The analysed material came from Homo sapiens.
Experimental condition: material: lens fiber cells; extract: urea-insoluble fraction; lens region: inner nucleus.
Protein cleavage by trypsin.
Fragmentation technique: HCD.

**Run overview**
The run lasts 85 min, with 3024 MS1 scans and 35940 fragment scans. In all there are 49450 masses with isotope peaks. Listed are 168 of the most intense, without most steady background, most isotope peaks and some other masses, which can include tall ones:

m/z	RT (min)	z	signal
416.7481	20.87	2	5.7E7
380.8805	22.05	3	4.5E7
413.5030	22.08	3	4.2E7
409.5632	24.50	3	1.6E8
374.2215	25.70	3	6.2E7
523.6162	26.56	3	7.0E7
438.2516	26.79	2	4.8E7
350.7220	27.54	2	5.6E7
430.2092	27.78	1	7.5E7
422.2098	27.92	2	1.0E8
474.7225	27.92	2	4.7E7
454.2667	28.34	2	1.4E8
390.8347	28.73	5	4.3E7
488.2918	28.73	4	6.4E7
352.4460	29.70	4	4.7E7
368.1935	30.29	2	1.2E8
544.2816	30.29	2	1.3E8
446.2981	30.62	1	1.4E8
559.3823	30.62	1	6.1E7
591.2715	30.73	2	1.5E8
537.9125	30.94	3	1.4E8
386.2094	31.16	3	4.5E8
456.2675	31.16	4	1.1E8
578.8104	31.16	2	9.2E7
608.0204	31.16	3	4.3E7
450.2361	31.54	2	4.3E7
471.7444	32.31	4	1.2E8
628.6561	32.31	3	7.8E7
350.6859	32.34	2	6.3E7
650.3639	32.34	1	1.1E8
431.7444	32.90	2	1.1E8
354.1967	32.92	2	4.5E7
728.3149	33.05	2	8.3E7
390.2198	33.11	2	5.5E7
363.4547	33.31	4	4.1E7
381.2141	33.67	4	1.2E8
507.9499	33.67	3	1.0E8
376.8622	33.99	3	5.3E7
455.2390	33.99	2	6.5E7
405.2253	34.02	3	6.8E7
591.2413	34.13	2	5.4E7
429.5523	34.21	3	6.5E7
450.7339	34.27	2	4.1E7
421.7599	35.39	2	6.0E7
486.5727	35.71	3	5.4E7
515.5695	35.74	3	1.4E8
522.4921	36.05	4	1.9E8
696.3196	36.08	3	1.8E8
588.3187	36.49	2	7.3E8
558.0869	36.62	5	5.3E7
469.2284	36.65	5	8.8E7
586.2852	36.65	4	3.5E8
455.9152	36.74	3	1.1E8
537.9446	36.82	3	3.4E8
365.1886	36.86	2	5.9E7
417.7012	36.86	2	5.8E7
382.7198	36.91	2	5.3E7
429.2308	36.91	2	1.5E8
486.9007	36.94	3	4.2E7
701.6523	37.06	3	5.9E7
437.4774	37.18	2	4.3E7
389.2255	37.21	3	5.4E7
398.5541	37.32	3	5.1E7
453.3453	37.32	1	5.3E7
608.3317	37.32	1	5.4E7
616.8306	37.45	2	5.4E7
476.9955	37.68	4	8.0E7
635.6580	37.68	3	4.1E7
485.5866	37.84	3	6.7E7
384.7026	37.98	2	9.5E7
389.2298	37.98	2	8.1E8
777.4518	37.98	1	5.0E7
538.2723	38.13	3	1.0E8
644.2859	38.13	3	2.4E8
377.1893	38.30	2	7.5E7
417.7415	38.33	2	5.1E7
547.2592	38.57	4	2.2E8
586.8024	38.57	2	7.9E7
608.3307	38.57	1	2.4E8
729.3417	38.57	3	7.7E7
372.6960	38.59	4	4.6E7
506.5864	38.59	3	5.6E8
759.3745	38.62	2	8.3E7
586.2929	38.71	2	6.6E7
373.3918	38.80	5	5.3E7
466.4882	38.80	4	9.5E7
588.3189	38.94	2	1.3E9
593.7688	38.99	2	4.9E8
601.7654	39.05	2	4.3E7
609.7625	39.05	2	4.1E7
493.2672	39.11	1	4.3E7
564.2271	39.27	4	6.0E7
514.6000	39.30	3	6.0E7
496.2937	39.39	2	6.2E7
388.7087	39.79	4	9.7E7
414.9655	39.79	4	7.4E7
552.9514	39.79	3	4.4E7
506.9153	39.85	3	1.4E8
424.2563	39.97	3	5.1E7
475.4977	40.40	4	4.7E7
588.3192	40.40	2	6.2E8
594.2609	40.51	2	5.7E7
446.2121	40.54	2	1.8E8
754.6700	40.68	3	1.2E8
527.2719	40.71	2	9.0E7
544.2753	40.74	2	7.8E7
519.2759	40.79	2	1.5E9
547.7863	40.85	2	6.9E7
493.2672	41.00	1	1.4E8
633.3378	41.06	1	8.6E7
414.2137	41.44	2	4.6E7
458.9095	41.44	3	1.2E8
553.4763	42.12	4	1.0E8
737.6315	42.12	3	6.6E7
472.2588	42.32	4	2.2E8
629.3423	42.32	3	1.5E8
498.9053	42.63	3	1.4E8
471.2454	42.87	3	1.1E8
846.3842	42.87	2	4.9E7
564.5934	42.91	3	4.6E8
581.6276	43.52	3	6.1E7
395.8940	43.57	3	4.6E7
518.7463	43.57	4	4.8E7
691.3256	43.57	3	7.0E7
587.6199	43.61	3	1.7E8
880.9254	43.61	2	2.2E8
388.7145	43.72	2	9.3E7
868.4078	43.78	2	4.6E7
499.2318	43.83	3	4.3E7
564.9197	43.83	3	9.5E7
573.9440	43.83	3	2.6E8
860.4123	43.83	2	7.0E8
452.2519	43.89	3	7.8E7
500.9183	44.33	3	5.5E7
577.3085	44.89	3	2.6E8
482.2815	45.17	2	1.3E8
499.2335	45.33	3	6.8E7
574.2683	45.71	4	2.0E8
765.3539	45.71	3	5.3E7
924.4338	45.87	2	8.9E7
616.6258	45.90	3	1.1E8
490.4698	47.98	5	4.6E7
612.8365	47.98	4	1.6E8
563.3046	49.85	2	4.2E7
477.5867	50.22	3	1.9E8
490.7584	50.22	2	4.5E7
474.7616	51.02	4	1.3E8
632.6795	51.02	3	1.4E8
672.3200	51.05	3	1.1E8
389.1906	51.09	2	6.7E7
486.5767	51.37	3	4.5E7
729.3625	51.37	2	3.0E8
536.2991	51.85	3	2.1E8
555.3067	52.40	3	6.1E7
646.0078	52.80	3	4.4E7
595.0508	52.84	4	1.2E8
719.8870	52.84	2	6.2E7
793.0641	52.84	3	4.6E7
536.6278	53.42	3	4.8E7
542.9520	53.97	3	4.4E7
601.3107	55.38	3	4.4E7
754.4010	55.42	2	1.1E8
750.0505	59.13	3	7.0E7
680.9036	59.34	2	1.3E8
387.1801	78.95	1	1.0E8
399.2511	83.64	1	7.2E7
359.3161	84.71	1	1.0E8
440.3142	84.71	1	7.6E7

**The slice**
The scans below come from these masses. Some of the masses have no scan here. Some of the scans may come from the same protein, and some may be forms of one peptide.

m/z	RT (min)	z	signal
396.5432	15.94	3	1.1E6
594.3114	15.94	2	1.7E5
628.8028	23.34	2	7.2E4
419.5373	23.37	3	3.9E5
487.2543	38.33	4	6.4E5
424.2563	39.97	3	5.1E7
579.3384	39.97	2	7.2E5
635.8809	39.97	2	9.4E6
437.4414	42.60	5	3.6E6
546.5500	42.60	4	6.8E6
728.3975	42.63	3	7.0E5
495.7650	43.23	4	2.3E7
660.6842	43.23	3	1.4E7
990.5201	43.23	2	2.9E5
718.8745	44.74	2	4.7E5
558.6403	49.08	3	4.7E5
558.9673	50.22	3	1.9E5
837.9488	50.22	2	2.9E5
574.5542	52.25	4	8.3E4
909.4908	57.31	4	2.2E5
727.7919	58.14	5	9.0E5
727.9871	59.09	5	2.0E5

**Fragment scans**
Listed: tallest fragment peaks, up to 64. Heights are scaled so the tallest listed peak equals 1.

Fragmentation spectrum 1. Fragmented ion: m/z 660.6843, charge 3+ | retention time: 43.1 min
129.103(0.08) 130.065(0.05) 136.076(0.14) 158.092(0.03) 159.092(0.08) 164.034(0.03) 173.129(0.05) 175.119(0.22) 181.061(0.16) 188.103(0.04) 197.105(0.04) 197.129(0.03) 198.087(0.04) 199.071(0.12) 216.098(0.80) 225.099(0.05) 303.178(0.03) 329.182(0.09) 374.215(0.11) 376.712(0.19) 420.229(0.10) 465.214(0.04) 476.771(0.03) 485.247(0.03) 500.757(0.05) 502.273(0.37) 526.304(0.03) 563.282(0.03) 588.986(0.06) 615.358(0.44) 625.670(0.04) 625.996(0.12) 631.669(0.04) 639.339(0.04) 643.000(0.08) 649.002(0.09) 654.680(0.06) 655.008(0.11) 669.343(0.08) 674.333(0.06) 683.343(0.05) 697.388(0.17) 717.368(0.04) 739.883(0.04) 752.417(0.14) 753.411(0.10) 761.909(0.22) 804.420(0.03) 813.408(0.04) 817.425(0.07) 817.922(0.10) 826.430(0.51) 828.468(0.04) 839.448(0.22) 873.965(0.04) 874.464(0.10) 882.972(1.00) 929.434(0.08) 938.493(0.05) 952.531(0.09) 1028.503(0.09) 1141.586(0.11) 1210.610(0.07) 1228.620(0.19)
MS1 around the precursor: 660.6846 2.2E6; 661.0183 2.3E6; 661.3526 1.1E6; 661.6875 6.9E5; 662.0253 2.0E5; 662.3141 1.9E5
Likeliest peptide: SQLEEGREVLSHLQAQR
Posterior probability: 0.99
Peak assignments: y15++ (882.972), b2+ (216.098), y14++ (826.430), y5+ (615.358), y4+ (502.273), y1+ (175.119), y7+ (839.448), y13++ (761.909), y6++ (376.712), b11+ (1228.620), y12++ (697.388), y6+ (752.417), b2-NH3+ (199.071), b10+ (1141.586), parent-NH3+++ (655.008), y3+ (374.215), y15-NH3++ (874.464), y7++ (420.229), y14-NH3++ (817.922), b3+ (329.182), y8+ (952.531), b9+ (1028.503), b8+ (929.434), b11-H2O+ (1210.610), y14-H2O++ (817.425), parent-H2O+++ (654.680), y15+++ (588.986), b12-H2O++ (674.333), b12++ (683.343), internal SH (225.099), y16-NH3++ (938.493), a2+ (188.103), y16+++ (631.669), y15-H2O++ (873.965), b13++ (739.883), internal SH-CO (197.105), b2-H2O+ (198.087), y8++ (476.771), y4-NH3+ (485.247), y2+ (303.178), y1-NH3+ (158.092), y9++ (526.304)

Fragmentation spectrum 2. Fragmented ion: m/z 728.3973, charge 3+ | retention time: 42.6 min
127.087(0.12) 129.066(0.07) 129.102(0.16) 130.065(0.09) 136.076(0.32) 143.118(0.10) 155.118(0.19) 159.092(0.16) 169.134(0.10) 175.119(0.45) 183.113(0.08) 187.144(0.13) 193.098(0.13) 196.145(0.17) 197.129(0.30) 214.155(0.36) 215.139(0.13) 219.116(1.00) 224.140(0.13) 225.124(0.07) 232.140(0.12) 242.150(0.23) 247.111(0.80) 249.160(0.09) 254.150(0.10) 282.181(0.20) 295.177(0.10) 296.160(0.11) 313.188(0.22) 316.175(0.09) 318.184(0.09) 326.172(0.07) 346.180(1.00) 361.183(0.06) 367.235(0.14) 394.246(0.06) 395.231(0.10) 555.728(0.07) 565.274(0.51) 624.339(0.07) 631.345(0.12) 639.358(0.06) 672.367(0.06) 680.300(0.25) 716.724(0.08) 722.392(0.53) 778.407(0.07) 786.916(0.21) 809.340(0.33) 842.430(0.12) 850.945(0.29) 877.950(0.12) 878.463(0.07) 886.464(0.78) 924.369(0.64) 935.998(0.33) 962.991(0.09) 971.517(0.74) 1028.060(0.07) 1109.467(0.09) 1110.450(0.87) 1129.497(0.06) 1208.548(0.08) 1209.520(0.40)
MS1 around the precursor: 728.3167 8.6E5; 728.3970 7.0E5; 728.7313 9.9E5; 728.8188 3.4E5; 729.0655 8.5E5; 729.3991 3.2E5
Likeliest peptide: QLAVAQQTLKNELDRYHR
Posterior probability: 0.99
Peak assignments: y14++ (886.464), y16++ (971.517), parent-H2O+++ (722.392), y1+ (175.119), a2+ (214.155), y15++ (935.998), Y immonium (136.076), y13++ (850.945), b2+ (242.150), b3+ (313.188), y12++ (786.916), b2-H2O+ (224.140), y14-NH3++ (877.950), y6-NH3+ (842.430), y4+ (631.345), b3-NH3+ (296.160), b3-H2O+ (295.177), b4-NH3+ (395.231), y4++ (316.175), y17++ (1028.060), b2-NH3+ (225.124), y12-NH3++ (778.407), y15+++ (624.339), y10++ (672.367), b4-H2O+ (394.246)

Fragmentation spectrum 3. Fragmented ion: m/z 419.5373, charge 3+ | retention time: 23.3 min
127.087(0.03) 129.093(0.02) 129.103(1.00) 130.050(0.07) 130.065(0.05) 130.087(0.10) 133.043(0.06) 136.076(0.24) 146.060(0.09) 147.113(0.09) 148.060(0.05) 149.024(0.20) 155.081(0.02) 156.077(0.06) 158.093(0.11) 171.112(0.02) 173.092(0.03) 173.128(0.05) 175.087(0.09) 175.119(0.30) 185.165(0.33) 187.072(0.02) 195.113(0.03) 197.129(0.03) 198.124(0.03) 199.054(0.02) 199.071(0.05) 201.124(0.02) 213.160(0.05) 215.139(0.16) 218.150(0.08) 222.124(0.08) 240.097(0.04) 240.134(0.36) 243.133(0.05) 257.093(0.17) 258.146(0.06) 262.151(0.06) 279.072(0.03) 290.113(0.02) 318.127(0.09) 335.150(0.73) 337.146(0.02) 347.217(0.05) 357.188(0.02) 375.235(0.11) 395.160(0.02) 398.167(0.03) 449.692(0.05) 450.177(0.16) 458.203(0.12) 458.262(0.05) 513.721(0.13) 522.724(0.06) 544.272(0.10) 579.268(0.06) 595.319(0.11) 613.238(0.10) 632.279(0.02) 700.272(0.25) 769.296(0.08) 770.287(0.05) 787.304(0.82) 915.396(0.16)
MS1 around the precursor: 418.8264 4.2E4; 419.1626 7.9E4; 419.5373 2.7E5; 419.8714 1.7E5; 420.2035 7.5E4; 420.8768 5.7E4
Likeliest peptide: VLEKSSYDC(+57.02)R
Posterior probability: 0.99
Peak assignments: y6+ (787.304), y2+ (335.150), internal EK-H2O (240.134), a2+ (185.165), y1+ (175.119), y5+ (700.272), Y immonium (136.076), y3+ (450.177), internal LE-CO (215.139), y7+ (915.396), y8-H2O++ (513.721), y7++ (458.203), y1-NH3+ (158.093), y4+ (613.238), y2-NH3+ (318.127), y6-H2O+ (769.296), y9++ (579.268), y8++ (522.724), C(cam) immonium (133.043), internal EK (258.146), y7-NH3++ (449.692), internal LE (243.133), b2+ (213.160), internal LEKS (458.262)

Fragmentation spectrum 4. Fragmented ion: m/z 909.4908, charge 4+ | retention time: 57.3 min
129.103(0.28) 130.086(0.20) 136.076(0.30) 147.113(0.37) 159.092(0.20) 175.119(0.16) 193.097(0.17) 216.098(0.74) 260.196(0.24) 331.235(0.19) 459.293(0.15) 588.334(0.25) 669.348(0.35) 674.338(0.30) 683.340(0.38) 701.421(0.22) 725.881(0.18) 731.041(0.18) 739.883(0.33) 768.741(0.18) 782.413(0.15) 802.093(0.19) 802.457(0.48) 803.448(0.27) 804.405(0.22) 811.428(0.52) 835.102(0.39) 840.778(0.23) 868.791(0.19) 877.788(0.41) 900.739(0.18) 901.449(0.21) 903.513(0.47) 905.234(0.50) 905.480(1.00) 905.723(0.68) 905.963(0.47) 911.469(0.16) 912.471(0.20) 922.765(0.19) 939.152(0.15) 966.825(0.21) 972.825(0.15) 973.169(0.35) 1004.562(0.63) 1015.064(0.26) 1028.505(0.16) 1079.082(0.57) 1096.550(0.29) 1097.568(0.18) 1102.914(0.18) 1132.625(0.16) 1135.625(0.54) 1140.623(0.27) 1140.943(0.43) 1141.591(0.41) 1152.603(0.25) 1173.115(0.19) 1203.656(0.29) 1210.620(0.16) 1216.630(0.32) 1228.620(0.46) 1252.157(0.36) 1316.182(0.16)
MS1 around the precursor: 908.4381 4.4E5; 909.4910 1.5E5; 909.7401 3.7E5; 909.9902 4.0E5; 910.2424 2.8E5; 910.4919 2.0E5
Compared with scan 1, this peptide measures about 1654.90 Da heavier. Shared peaks include scan 1's b2+, b9+, b10+, b11+, b12++ and b13++. Shifted by that mass, divided by the ion's charge: that scan's y15+++ to 1140.623 (y30+++ here).
Likeliest peptide: SQLEEGREVLSHLQ(+0.98)AQRVELQAQTTTLEQAIK
Posterior probability: 0.80
Not ruled out: SQLEEGREVLSHLQAQ(+0.98)RVELQAQTTTLEQAIK, probability 0.15
The peaks do not settle the modification site.
Peak assignments under the best match: parent-NH3++++ iso1 (905.480), b2+ (216.098), parent-NH3++++ iso2 (905.723), y9+ (1004.562), y19++ (1079.082), y20++ (1135.625), b21+++ (811.428), parent-NH3++++ (905.234), y7+ (802.457), y8+ (903.513), b11+ (1228.620), b10+ (1141.591), b23+++ (877.788), b22+++ (835.102), b12++ (683.340), y1+ (147.113), b22++ (1252.157), b13++ (739.883), b21++ (1216.630), b12-H2O++ (674.338), y11+ (1203.656), y1-H2O+ (129.103), y30+++ (1140.623), y5+ (588.334), b20++ (1152.603), y2+ (260.196), y6+ (701.421), b14++ (804.405), y1-NH3+ (130.086), y3+ (331.235), y29+++ (1102.914), b20+++ (768.741), b19+++ (731.041), y10+ (1132.625), b23++ (1316.182), b11-H2O+ (1210.620), b9+ (1028.505), b24+++ (911.469), y4+ (459.293)

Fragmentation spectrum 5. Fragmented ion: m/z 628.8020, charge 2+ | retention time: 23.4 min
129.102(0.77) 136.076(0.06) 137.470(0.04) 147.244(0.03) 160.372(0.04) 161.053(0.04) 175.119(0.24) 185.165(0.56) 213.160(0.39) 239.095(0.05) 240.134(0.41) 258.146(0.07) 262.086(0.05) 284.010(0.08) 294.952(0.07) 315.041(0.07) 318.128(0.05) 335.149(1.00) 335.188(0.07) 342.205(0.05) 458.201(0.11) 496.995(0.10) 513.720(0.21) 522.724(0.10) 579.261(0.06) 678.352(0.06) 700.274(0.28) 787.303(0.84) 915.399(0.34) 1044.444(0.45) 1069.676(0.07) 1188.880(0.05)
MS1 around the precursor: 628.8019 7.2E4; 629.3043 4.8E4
The same neutral mass as scan 3, in a different charge state and at about the same time. Shared peaks include scan 3's y1+, y2+, y5+, y6+, y7+, y7++, y8++ and y9++.
Likeliest peptide: VLEKSSYDC(+57.02)R
Posterior probability: 0.99
Peak assignments: y2+ (335.149), y6+ (787.303), a2+ (185.165), y8+ (1044.444), internal EK-H2O (240.134), b2+ (213.160), y7+ (915.399), y5+ (700.274), y1+ (175.119), y8-H2O++ (513.720), y7++ (458.201), y8++ (522.724), internal EK (258.146), Y immonium (136.076), y9++ (579.261), y2-NH3+ (318.128), b3+ (342.205)

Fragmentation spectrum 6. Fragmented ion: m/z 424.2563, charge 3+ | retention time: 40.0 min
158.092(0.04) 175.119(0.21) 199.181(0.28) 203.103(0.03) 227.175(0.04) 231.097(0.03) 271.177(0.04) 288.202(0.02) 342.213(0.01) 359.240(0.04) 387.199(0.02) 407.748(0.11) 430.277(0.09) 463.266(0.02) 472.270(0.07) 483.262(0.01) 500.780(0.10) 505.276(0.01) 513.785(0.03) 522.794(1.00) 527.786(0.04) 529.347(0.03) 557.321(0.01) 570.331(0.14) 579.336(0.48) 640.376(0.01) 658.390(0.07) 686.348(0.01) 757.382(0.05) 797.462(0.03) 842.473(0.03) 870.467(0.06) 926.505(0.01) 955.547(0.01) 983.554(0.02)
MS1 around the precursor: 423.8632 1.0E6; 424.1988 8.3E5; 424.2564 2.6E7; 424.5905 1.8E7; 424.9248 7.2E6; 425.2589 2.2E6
Likeliest peptide: LLTEREVAALR
Posterior probability: 0.99
Peak assignments: y9++ (522.794), y10++ (579.336), a2+ (199.181), y1+ (175.119), y10-H2O++ (570.331), y7++ (407.748), y4+ (430.277), y6+ (658.390), y8++ (472.270), b2+ (227.175), y1-NH3+ (158.092), y3+ (359.240), y2-NH3+ (271.177), y5+ (529.347), y9-H2O++ (513.785), internal TE-CO (203.103), y7-NH3+ (797.462), internal TE (231.097), y2+ (288.202), b9+ (983.554), internal TER (387.199), y8-H2O++ (463.266), y8-NH3+ (926.505), y3-NH3+ (342.213), y6-H2O+ (640.376)

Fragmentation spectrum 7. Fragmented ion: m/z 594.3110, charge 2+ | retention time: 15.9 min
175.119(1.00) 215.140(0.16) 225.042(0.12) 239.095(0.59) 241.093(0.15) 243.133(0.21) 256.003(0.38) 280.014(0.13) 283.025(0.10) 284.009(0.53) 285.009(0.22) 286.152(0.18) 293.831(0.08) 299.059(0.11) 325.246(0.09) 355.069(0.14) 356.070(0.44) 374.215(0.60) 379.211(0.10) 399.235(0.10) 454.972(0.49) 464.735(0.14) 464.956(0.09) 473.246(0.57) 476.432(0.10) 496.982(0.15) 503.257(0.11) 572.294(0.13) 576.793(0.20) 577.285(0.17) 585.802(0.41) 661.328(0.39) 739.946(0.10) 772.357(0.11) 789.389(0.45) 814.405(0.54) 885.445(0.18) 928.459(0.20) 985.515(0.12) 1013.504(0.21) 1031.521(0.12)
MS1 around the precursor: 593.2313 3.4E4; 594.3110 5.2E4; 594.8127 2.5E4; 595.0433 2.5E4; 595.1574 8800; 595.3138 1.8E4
Likeliest peptide: LERQGTEAQR
Posterior probability: 0.99
Peak assignments: y1+ (175.119), y3+ (374.215), y8++ (473.246), b7+ (814.405), y7+ (789.389), parent-NH3++ (585.802), y6+ (661.328), b9+ (1013.504), b2+ (243.133), y8-NH3+ (928.459), b8+ (885.445), y2-NH3+ (286.152), a2+ (215.140), y8-NH3++ (464.735), y4+ (503.257), y7-NH3+ (772.357), b3+ (399.235)

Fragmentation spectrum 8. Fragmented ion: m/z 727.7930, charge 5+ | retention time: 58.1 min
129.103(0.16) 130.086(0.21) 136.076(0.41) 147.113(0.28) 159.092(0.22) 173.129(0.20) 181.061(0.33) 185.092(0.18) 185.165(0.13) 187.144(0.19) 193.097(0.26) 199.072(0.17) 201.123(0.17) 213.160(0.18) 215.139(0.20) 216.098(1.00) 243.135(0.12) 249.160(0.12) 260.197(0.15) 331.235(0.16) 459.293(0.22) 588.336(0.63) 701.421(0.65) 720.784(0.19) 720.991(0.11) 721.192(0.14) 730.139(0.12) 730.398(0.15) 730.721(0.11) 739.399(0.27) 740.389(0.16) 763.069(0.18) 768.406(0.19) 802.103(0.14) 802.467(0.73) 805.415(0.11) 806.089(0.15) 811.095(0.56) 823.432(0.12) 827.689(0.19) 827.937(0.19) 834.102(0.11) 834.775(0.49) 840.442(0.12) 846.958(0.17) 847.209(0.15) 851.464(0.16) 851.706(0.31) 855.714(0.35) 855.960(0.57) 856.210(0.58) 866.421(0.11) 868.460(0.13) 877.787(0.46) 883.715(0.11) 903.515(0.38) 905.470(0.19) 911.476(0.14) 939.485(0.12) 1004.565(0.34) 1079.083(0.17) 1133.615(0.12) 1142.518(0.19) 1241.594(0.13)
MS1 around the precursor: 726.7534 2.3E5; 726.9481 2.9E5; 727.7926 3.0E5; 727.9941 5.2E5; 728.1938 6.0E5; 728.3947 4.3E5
Likeliest peptide: SQLEEGREVLSHLQAQRVELQAQ(+0.98)TTTLEQAIK
Posterior probability: 0.35
Not ruled out: SQLEEGREVLSHLQAQRVELQAQTTTLEQAIK as its M+1 isotope, probability 0.30; SQLEEGREVLSHLQAQRVELQ(+0.98)AQTTTLEQAIK, probability 0.10; SQLEEGREVLSHLQ(+0.98)AQRVELQAQTTTLEQAIK, probability 0.10; other, probability 0.15
Peak assignments under the best match: b2+ (216.098), y7+ (802.467), y6+ (701.421), y5+ (588.336), b21+++ (811.095), b22+++ (834.775), b23+++ (877.787), y8+ (903.515), y9+ (1004.565), y1+ (147.113), y4+ (459.293), y1-NH3+ (130.086), internal LS-CO (173.129), internal TL (215.139), internal TL-CO (187.144), b20+++ (768.406), internal VL (213.160), b2-NH3+ (199.072), internal LS (201.123), y19++ (1079.083), y1-H2O+ (129.103), y3+ (331.235), y2+ (260.197), b24+++ (911.476), internal VL-CO (185.165), internal LE (243.135), y10+ (1133.615), b19+++ (730.721)

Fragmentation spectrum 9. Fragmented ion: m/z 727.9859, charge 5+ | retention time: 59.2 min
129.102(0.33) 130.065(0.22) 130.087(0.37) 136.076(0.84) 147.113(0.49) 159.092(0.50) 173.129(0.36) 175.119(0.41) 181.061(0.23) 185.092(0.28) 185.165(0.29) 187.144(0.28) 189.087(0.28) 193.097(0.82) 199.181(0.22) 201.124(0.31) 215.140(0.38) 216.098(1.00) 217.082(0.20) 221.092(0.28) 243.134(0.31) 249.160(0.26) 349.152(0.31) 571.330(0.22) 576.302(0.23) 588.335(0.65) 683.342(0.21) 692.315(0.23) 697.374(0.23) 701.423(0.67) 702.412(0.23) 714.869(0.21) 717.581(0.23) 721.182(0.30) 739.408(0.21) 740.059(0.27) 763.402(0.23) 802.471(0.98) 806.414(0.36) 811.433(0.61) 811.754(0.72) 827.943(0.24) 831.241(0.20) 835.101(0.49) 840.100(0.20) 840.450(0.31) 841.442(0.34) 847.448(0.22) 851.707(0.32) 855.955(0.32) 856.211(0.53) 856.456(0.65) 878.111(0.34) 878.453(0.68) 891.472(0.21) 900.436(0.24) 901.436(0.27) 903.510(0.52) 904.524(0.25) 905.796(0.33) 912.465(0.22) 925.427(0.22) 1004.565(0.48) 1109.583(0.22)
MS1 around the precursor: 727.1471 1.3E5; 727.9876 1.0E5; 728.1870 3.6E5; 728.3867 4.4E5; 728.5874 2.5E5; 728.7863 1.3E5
Likeliest peptide: SQLEEGREVLSHLQ(+0.98)AQRVELQAQTTTLEQAIK as its M+1 isotope
Posterior probability: 0.15
Not ruled out: SQLEEGREVLSHLQ(+0.98)AQRVELQ(+0.98)AQTTTLEQAIK, probability 0.15; SQLEEGREVLSHLQAQ(+0.98)RVELQAQTTTLEQAIK as its M+1 isotope, probability 0.10; SQLEEGREVLSHLQAQ(+0.98)RVELQ(+0.98)AQTTTLEQAIK, probability 0.10; other, probability 0.50
Peak assignments under the best match: b2+ (216.098), y7+ (802.471), y6+ (701.423), y5+ (588.335), b21+++ (811.433), y8+ (903.510), y1+ (147.113), b22+++ (835.101), y9+ (1004.565), y1-NH3+ (130.087), y1-H2O+ (129.102), b12++ (683.342)

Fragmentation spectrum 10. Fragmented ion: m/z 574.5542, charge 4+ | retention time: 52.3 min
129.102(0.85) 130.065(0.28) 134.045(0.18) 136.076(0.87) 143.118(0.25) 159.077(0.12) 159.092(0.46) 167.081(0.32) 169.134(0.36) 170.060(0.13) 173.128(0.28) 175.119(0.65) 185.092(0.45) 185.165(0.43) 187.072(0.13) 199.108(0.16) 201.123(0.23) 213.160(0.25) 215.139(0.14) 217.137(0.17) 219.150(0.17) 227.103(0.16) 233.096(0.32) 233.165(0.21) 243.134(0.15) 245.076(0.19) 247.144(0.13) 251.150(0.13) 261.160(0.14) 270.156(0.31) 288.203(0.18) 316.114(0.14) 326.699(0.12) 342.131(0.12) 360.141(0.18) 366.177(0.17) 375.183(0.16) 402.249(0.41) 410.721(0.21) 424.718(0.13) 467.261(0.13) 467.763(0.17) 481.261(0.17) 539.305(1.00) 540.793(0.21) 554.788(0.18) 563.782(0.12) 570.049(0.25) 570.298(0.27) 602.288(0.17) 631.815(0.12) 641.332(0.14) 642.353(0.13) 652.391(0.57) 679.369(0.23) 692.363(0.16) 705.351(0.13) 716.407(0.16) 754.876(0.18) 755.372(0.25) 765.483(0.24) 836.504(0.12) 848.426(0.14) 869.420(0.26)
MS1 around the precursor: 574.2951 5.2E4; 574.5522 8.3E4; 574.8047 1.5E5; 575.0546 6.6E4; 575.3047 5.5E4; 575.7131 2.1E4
Likeliest peptide: EMLERLNKEADEALLHNLR as its M+1 isotope
Posterior probability: 0.40
Not ruled out: EMLERLN(+0.98)KEADEALLHNLR, probability 0.40; other, probability 0.20
Either deamidation, or the instrument picked a heavier isotope.
Peak assignments under the best match: y4+ (539.305), y1+ (175.119), y5+ (652.391), y3+ (402.249), a2+ (233.096), y4++ (270.156), parent-NH3++++ iso1 (570.298), b7-NH3+ (869.420), parent-NH3++++ (570.049), b6-NH3+ (755.372), y6+ (765.483), y9++ (540.793), y2+ (288.203), internal EAD (316.114), b9-NH3++ (563.782), y5++ (326.699), y7+ (836.504)

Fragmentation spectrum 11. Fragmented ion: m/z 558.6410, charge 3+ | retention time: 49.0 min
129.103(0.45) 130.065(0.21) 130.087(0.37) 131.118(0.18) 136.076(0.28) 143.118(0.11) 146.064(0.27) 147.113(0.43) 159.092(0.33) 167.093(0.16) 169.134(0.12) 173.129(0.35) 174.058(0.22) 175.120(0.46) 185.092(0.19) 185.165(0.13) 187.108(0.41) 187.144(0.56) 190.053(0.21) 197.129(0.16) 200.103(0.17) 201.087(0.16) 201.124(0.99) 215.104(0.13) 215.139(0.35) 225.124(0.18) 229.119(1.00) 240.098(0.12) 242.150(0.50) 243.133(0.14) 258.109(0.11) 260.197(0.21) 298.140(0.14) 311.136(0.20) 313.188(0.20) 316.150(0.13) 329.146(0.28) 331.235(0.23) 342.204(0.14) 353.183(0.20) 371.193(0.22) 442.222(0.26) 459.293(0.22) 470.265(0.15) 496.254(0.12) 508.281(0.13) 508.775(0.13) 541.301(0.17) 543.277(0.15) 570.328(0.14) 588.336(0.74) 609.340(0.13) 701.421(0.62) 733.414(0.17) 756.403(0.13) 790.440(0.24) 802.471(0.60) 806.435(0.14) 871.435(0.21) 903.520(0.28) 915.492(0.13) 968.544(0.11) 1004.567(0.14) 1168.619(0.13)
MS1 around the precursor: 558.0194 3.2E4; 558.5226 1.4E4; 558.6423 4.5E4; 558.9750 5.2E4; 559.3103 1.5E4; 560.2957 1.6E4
Likeliest peptide: VELQAQTTTLEQAIK as its M+1 isotope
Posterior probability: 0.55
Not ruled out: VELQAQ(+0.98)TTTLEQAIK, probability 0.35
Either deamidation, or the instrument picked a heavier isotope.
Peak assignments under the best match: b2+ (229.119), a2+ (201.124), y5+ (588.336), y6+ (701.421), y7+ (802.471), y1-H2O+ (129.103), y1+ (147.113), y1-NH3+ (130.087), y8+ (903.520), internal EQA (329.146), y3+ (331.235), internal ELQ (371.193), y4+ (459.293), y2+ (260.197), internal LQA (313.188), internal EQA-H2O (311.136), internal ELQ-H2O (353.183), b5+ (541.301), b4+ (470.265), b3+ (342.204), y9+ (1004.567), y5-H2O+ (570.328)

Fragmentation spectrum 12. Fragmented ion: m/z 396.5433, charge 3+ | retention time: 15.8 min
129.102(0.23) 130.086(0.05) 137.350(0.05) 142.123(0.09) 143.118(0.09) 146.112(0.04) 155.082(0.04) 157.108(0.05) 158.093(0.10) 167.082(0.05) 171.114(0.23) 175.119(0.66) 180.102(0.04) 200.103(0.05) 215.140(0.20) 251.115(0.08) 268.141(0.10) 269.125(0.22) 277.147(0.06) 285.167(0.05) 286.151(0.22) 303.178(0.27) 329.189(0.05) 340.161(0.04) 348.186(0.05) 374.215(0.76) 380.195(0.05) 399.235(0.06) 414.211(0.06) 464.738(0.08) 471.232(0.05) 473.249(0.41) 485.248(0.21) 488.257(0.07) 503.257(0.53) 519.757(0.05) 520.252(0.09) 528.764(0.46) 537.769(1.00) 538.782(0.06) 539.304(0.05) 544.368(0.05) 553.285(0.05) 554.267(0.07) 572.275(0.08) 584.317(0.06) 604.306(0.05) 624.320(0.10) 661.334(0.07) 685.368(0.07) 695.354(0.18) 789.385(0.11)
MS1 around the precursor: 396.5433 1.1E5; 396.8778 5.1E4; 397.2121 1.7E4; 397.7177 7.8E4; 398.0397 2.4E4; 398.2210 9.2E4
The same neutral mass as scan 7, at another charge and at about the same time. Shared peaks include scan 7's b3+, y1+, y3+, y4+, y6+, y7+ and y8++.
Likeliest peptide: LERQGTEAQR
Posterior probability: 0.99
Peak assignments: y9++ (537.769), y3+ (374.215), y1+ (175.119), y4+ (503.257), y9-H2O++ (528.764), y8++ (473.249), y2+ (303.178), y2-NH3+ (286.151), y4-H2O+ (485.248), a2+ (215.140), y7+ (789.385), y1-NH3+ (158.093), y8-NH3++ (464.738), y6+ (661.334), b6+ (685.368), b3+ (399.235), internal ERQ (414.211), b5+ (584.317), y2-H2O+ (285.167), y1-H2O+ (157.108), y5+ (604.306), internal ERQG (471.232), internal AQ (200.103)

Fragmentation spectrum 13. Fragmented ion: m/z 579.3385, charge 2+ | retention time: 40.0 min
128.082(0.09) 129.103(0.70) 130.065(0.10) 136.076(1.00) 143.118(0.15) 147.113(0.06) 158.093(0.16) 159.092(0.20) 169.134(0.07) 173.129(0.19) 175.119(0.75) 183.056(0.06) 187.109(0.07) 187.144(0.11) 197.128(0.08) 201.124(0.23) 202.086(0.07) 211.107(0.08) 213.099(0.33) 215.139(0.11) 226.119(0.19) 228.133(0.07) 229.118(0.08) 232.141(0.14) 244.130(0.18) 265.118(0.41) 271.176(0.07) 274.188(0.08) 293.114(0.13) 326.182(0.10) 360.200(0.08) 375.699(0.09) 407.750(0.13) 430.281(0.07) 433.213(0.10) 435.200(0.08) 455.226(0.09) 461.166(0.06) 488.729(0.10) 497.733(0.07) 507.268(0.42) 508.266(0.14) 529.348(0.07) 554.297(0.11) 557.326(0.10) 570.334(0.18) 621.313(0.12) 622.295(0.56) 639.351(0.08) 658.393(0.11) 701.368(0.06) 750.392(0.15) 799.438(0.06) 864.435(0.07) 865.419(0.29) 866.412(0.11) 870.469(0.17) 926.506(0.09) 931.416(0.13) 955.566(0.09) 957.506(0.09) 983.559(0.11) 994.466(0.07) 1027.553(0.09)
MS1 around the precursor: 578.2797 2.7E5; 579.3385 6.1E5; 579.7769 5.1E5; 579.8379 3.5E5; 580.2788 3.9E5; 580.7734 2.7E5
Relative to scan 6, the neutral mass is about 113.08 Da lighter. The two peak together, so the shorter may have broken off the longer in the ion source. Recurring here: scan 6's y1+, y4+, y5+, y6+ and y7++. Moved by the same mass: scan 6's b9+ to 870.469 (b8+ here).
Likeliest peptide: LTEREVAALR
Posterior probability: 0.99
Peak assignments: y1+ (175.119), parent-H2O++ (570.334), b8+ (870.469), y1-NH3+ (158.093), y7++ (407.750), a2+ (187.144), y6+ (658.393), b2+ (215.139), b9+ (983.559), y8-NH3+ (926.506), y9-NH3+ (1027.553), a9+ (955.566), b2-H2O+ (197.128), y2-NH3+ (271.176), y5+ (529.348), y4+ (430.281), b7+ (799.438)

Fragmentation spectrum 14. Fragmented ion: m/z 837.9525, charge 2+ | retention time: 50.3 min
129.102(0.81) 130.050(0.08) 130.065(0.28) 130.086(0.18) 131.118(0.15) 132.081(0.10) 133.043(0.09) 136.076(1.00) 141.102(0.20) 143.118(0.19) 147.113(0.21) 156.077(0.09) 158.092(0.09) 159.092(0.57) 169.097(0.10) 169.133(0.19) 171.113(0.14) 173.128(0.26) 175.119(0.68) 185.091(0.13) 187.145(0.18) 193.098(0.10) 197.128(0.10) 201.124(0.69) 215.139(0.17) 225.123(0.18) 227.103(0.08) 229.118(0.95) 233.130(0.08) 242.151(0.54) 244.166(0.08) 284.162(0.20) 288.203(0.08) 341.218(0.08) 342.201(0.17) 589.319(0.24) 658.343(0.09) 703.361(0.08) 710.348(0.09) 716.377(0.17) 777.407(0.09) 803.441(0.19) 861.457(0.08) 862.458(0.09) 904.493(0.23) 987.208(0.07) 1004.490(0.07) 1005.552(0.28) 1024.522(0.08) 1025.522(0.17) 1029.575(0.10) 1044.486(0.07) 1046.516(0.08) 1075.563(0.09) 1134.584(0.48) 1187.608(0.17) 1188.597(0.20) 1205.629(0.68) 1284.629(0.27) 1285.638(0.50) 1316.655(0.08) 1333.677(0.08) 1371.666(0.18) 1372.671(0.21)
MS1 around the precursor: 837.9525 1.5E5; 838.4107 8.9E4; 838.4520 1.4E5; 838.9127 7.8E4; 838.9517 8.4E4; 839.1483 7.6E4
Likeliest peptide: VELQAQ(+0.98)TTTLEQ(+0.98)AIK
Posterior probability: 0.99
Peak assignments: b2+ (229.118), y1-H2O+ (129.102), a2+ (201.124), y11+ (1205.629), y10+ (1134.584), y9+ (1005.552), y5+ (589.319), y8+ (904.493), y1+ (147.113), y11-NH3+ (1188.597), y7+ (803.441), y1-NH3+ (130.086), b3+ (342.201), y11-H2O+ (1187.608), y12-H2O++ (658.343), y12+ (1333.677), y12-NH3+ (1316.655)

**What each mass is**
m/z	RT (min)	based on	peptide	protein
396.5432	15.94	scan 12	LERQGTEAQR	BFSP1
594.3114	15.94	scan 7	LERQGTEAQR	BFSP1
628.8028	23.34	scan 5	VLEKSSYDC(+57.02)R	BFSP1
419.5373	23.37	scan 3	VLEKSSYDC(+57.02)R	BFSP1
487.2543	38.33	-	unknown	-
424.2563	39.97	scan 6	LLTEREVAALR	BFSP1
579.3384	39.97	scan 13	LTEREVAALR	BFSP1
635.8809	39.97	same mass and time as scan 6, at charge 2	LLTEREVAALR	BFSP1
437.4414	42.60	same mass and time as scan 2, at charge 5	QLAVAQQTLKNELDRYHR	BFSP1
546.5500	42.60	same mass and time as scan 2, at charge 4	QLAVAQQTLKNELDRYHR	BFSP1
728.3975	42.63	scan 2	QLAVAQQTLKNELDRYHR	BFSP1
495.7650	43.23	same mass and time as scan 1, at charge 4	SQLEEGREVLSHLQAQR	BFSP1
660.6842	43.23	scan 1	SQLEEGREVLSHLQAQR	BFSP1
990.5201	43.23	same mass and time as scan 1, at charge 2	SQLEEGREVLSHLQAQR	BFSP1
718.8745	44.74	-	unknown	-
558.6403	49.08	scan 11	VELQAQTTTLEQAIK as its M+1 isotope (uncertain)	BFSP1
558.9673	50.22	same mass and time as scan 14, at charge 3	VELQAQ(+0.98)TTTLEQ(+0.98)AIK	BFSP1
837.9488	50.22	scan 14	VELQAQ(+0.98)TTTLEQ(+0.98)AIK	BFSP1
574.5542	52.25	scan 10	EMLERLNKEADEALLHNLR as its M+1 isotope (only a guess)	BFSP1, if the peptide is right
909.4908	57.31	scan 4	SQLEEGREVLSHLQ(+0.98)AQRVELQAQTTTLEQAIK (site uncertain)	BFSP1
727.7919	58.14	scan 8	SQLEEGREVLSHLQAQRVELQAQ(+0.98)TTTLEQAIK (only a guess)	BFSP1, if the peptide is right
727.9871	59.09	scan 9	SQLEEGREVLSHLQ(+0.98)AQRVELQAQTTTLEQAIK as its M+1 isotope (only a guess)	BFSP1, if the peptide is right

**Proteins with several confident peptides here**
- Scans 1, 2, 3, 4, 5, 6, 7, 11, 12, 13 and 14: 8 peptides of Filensin (BFSP1, Q12934). These scans cover residues 109-118, 212-254 and 284-311 of its 665 residues. Scans 8, 9 and 10 may belong here too.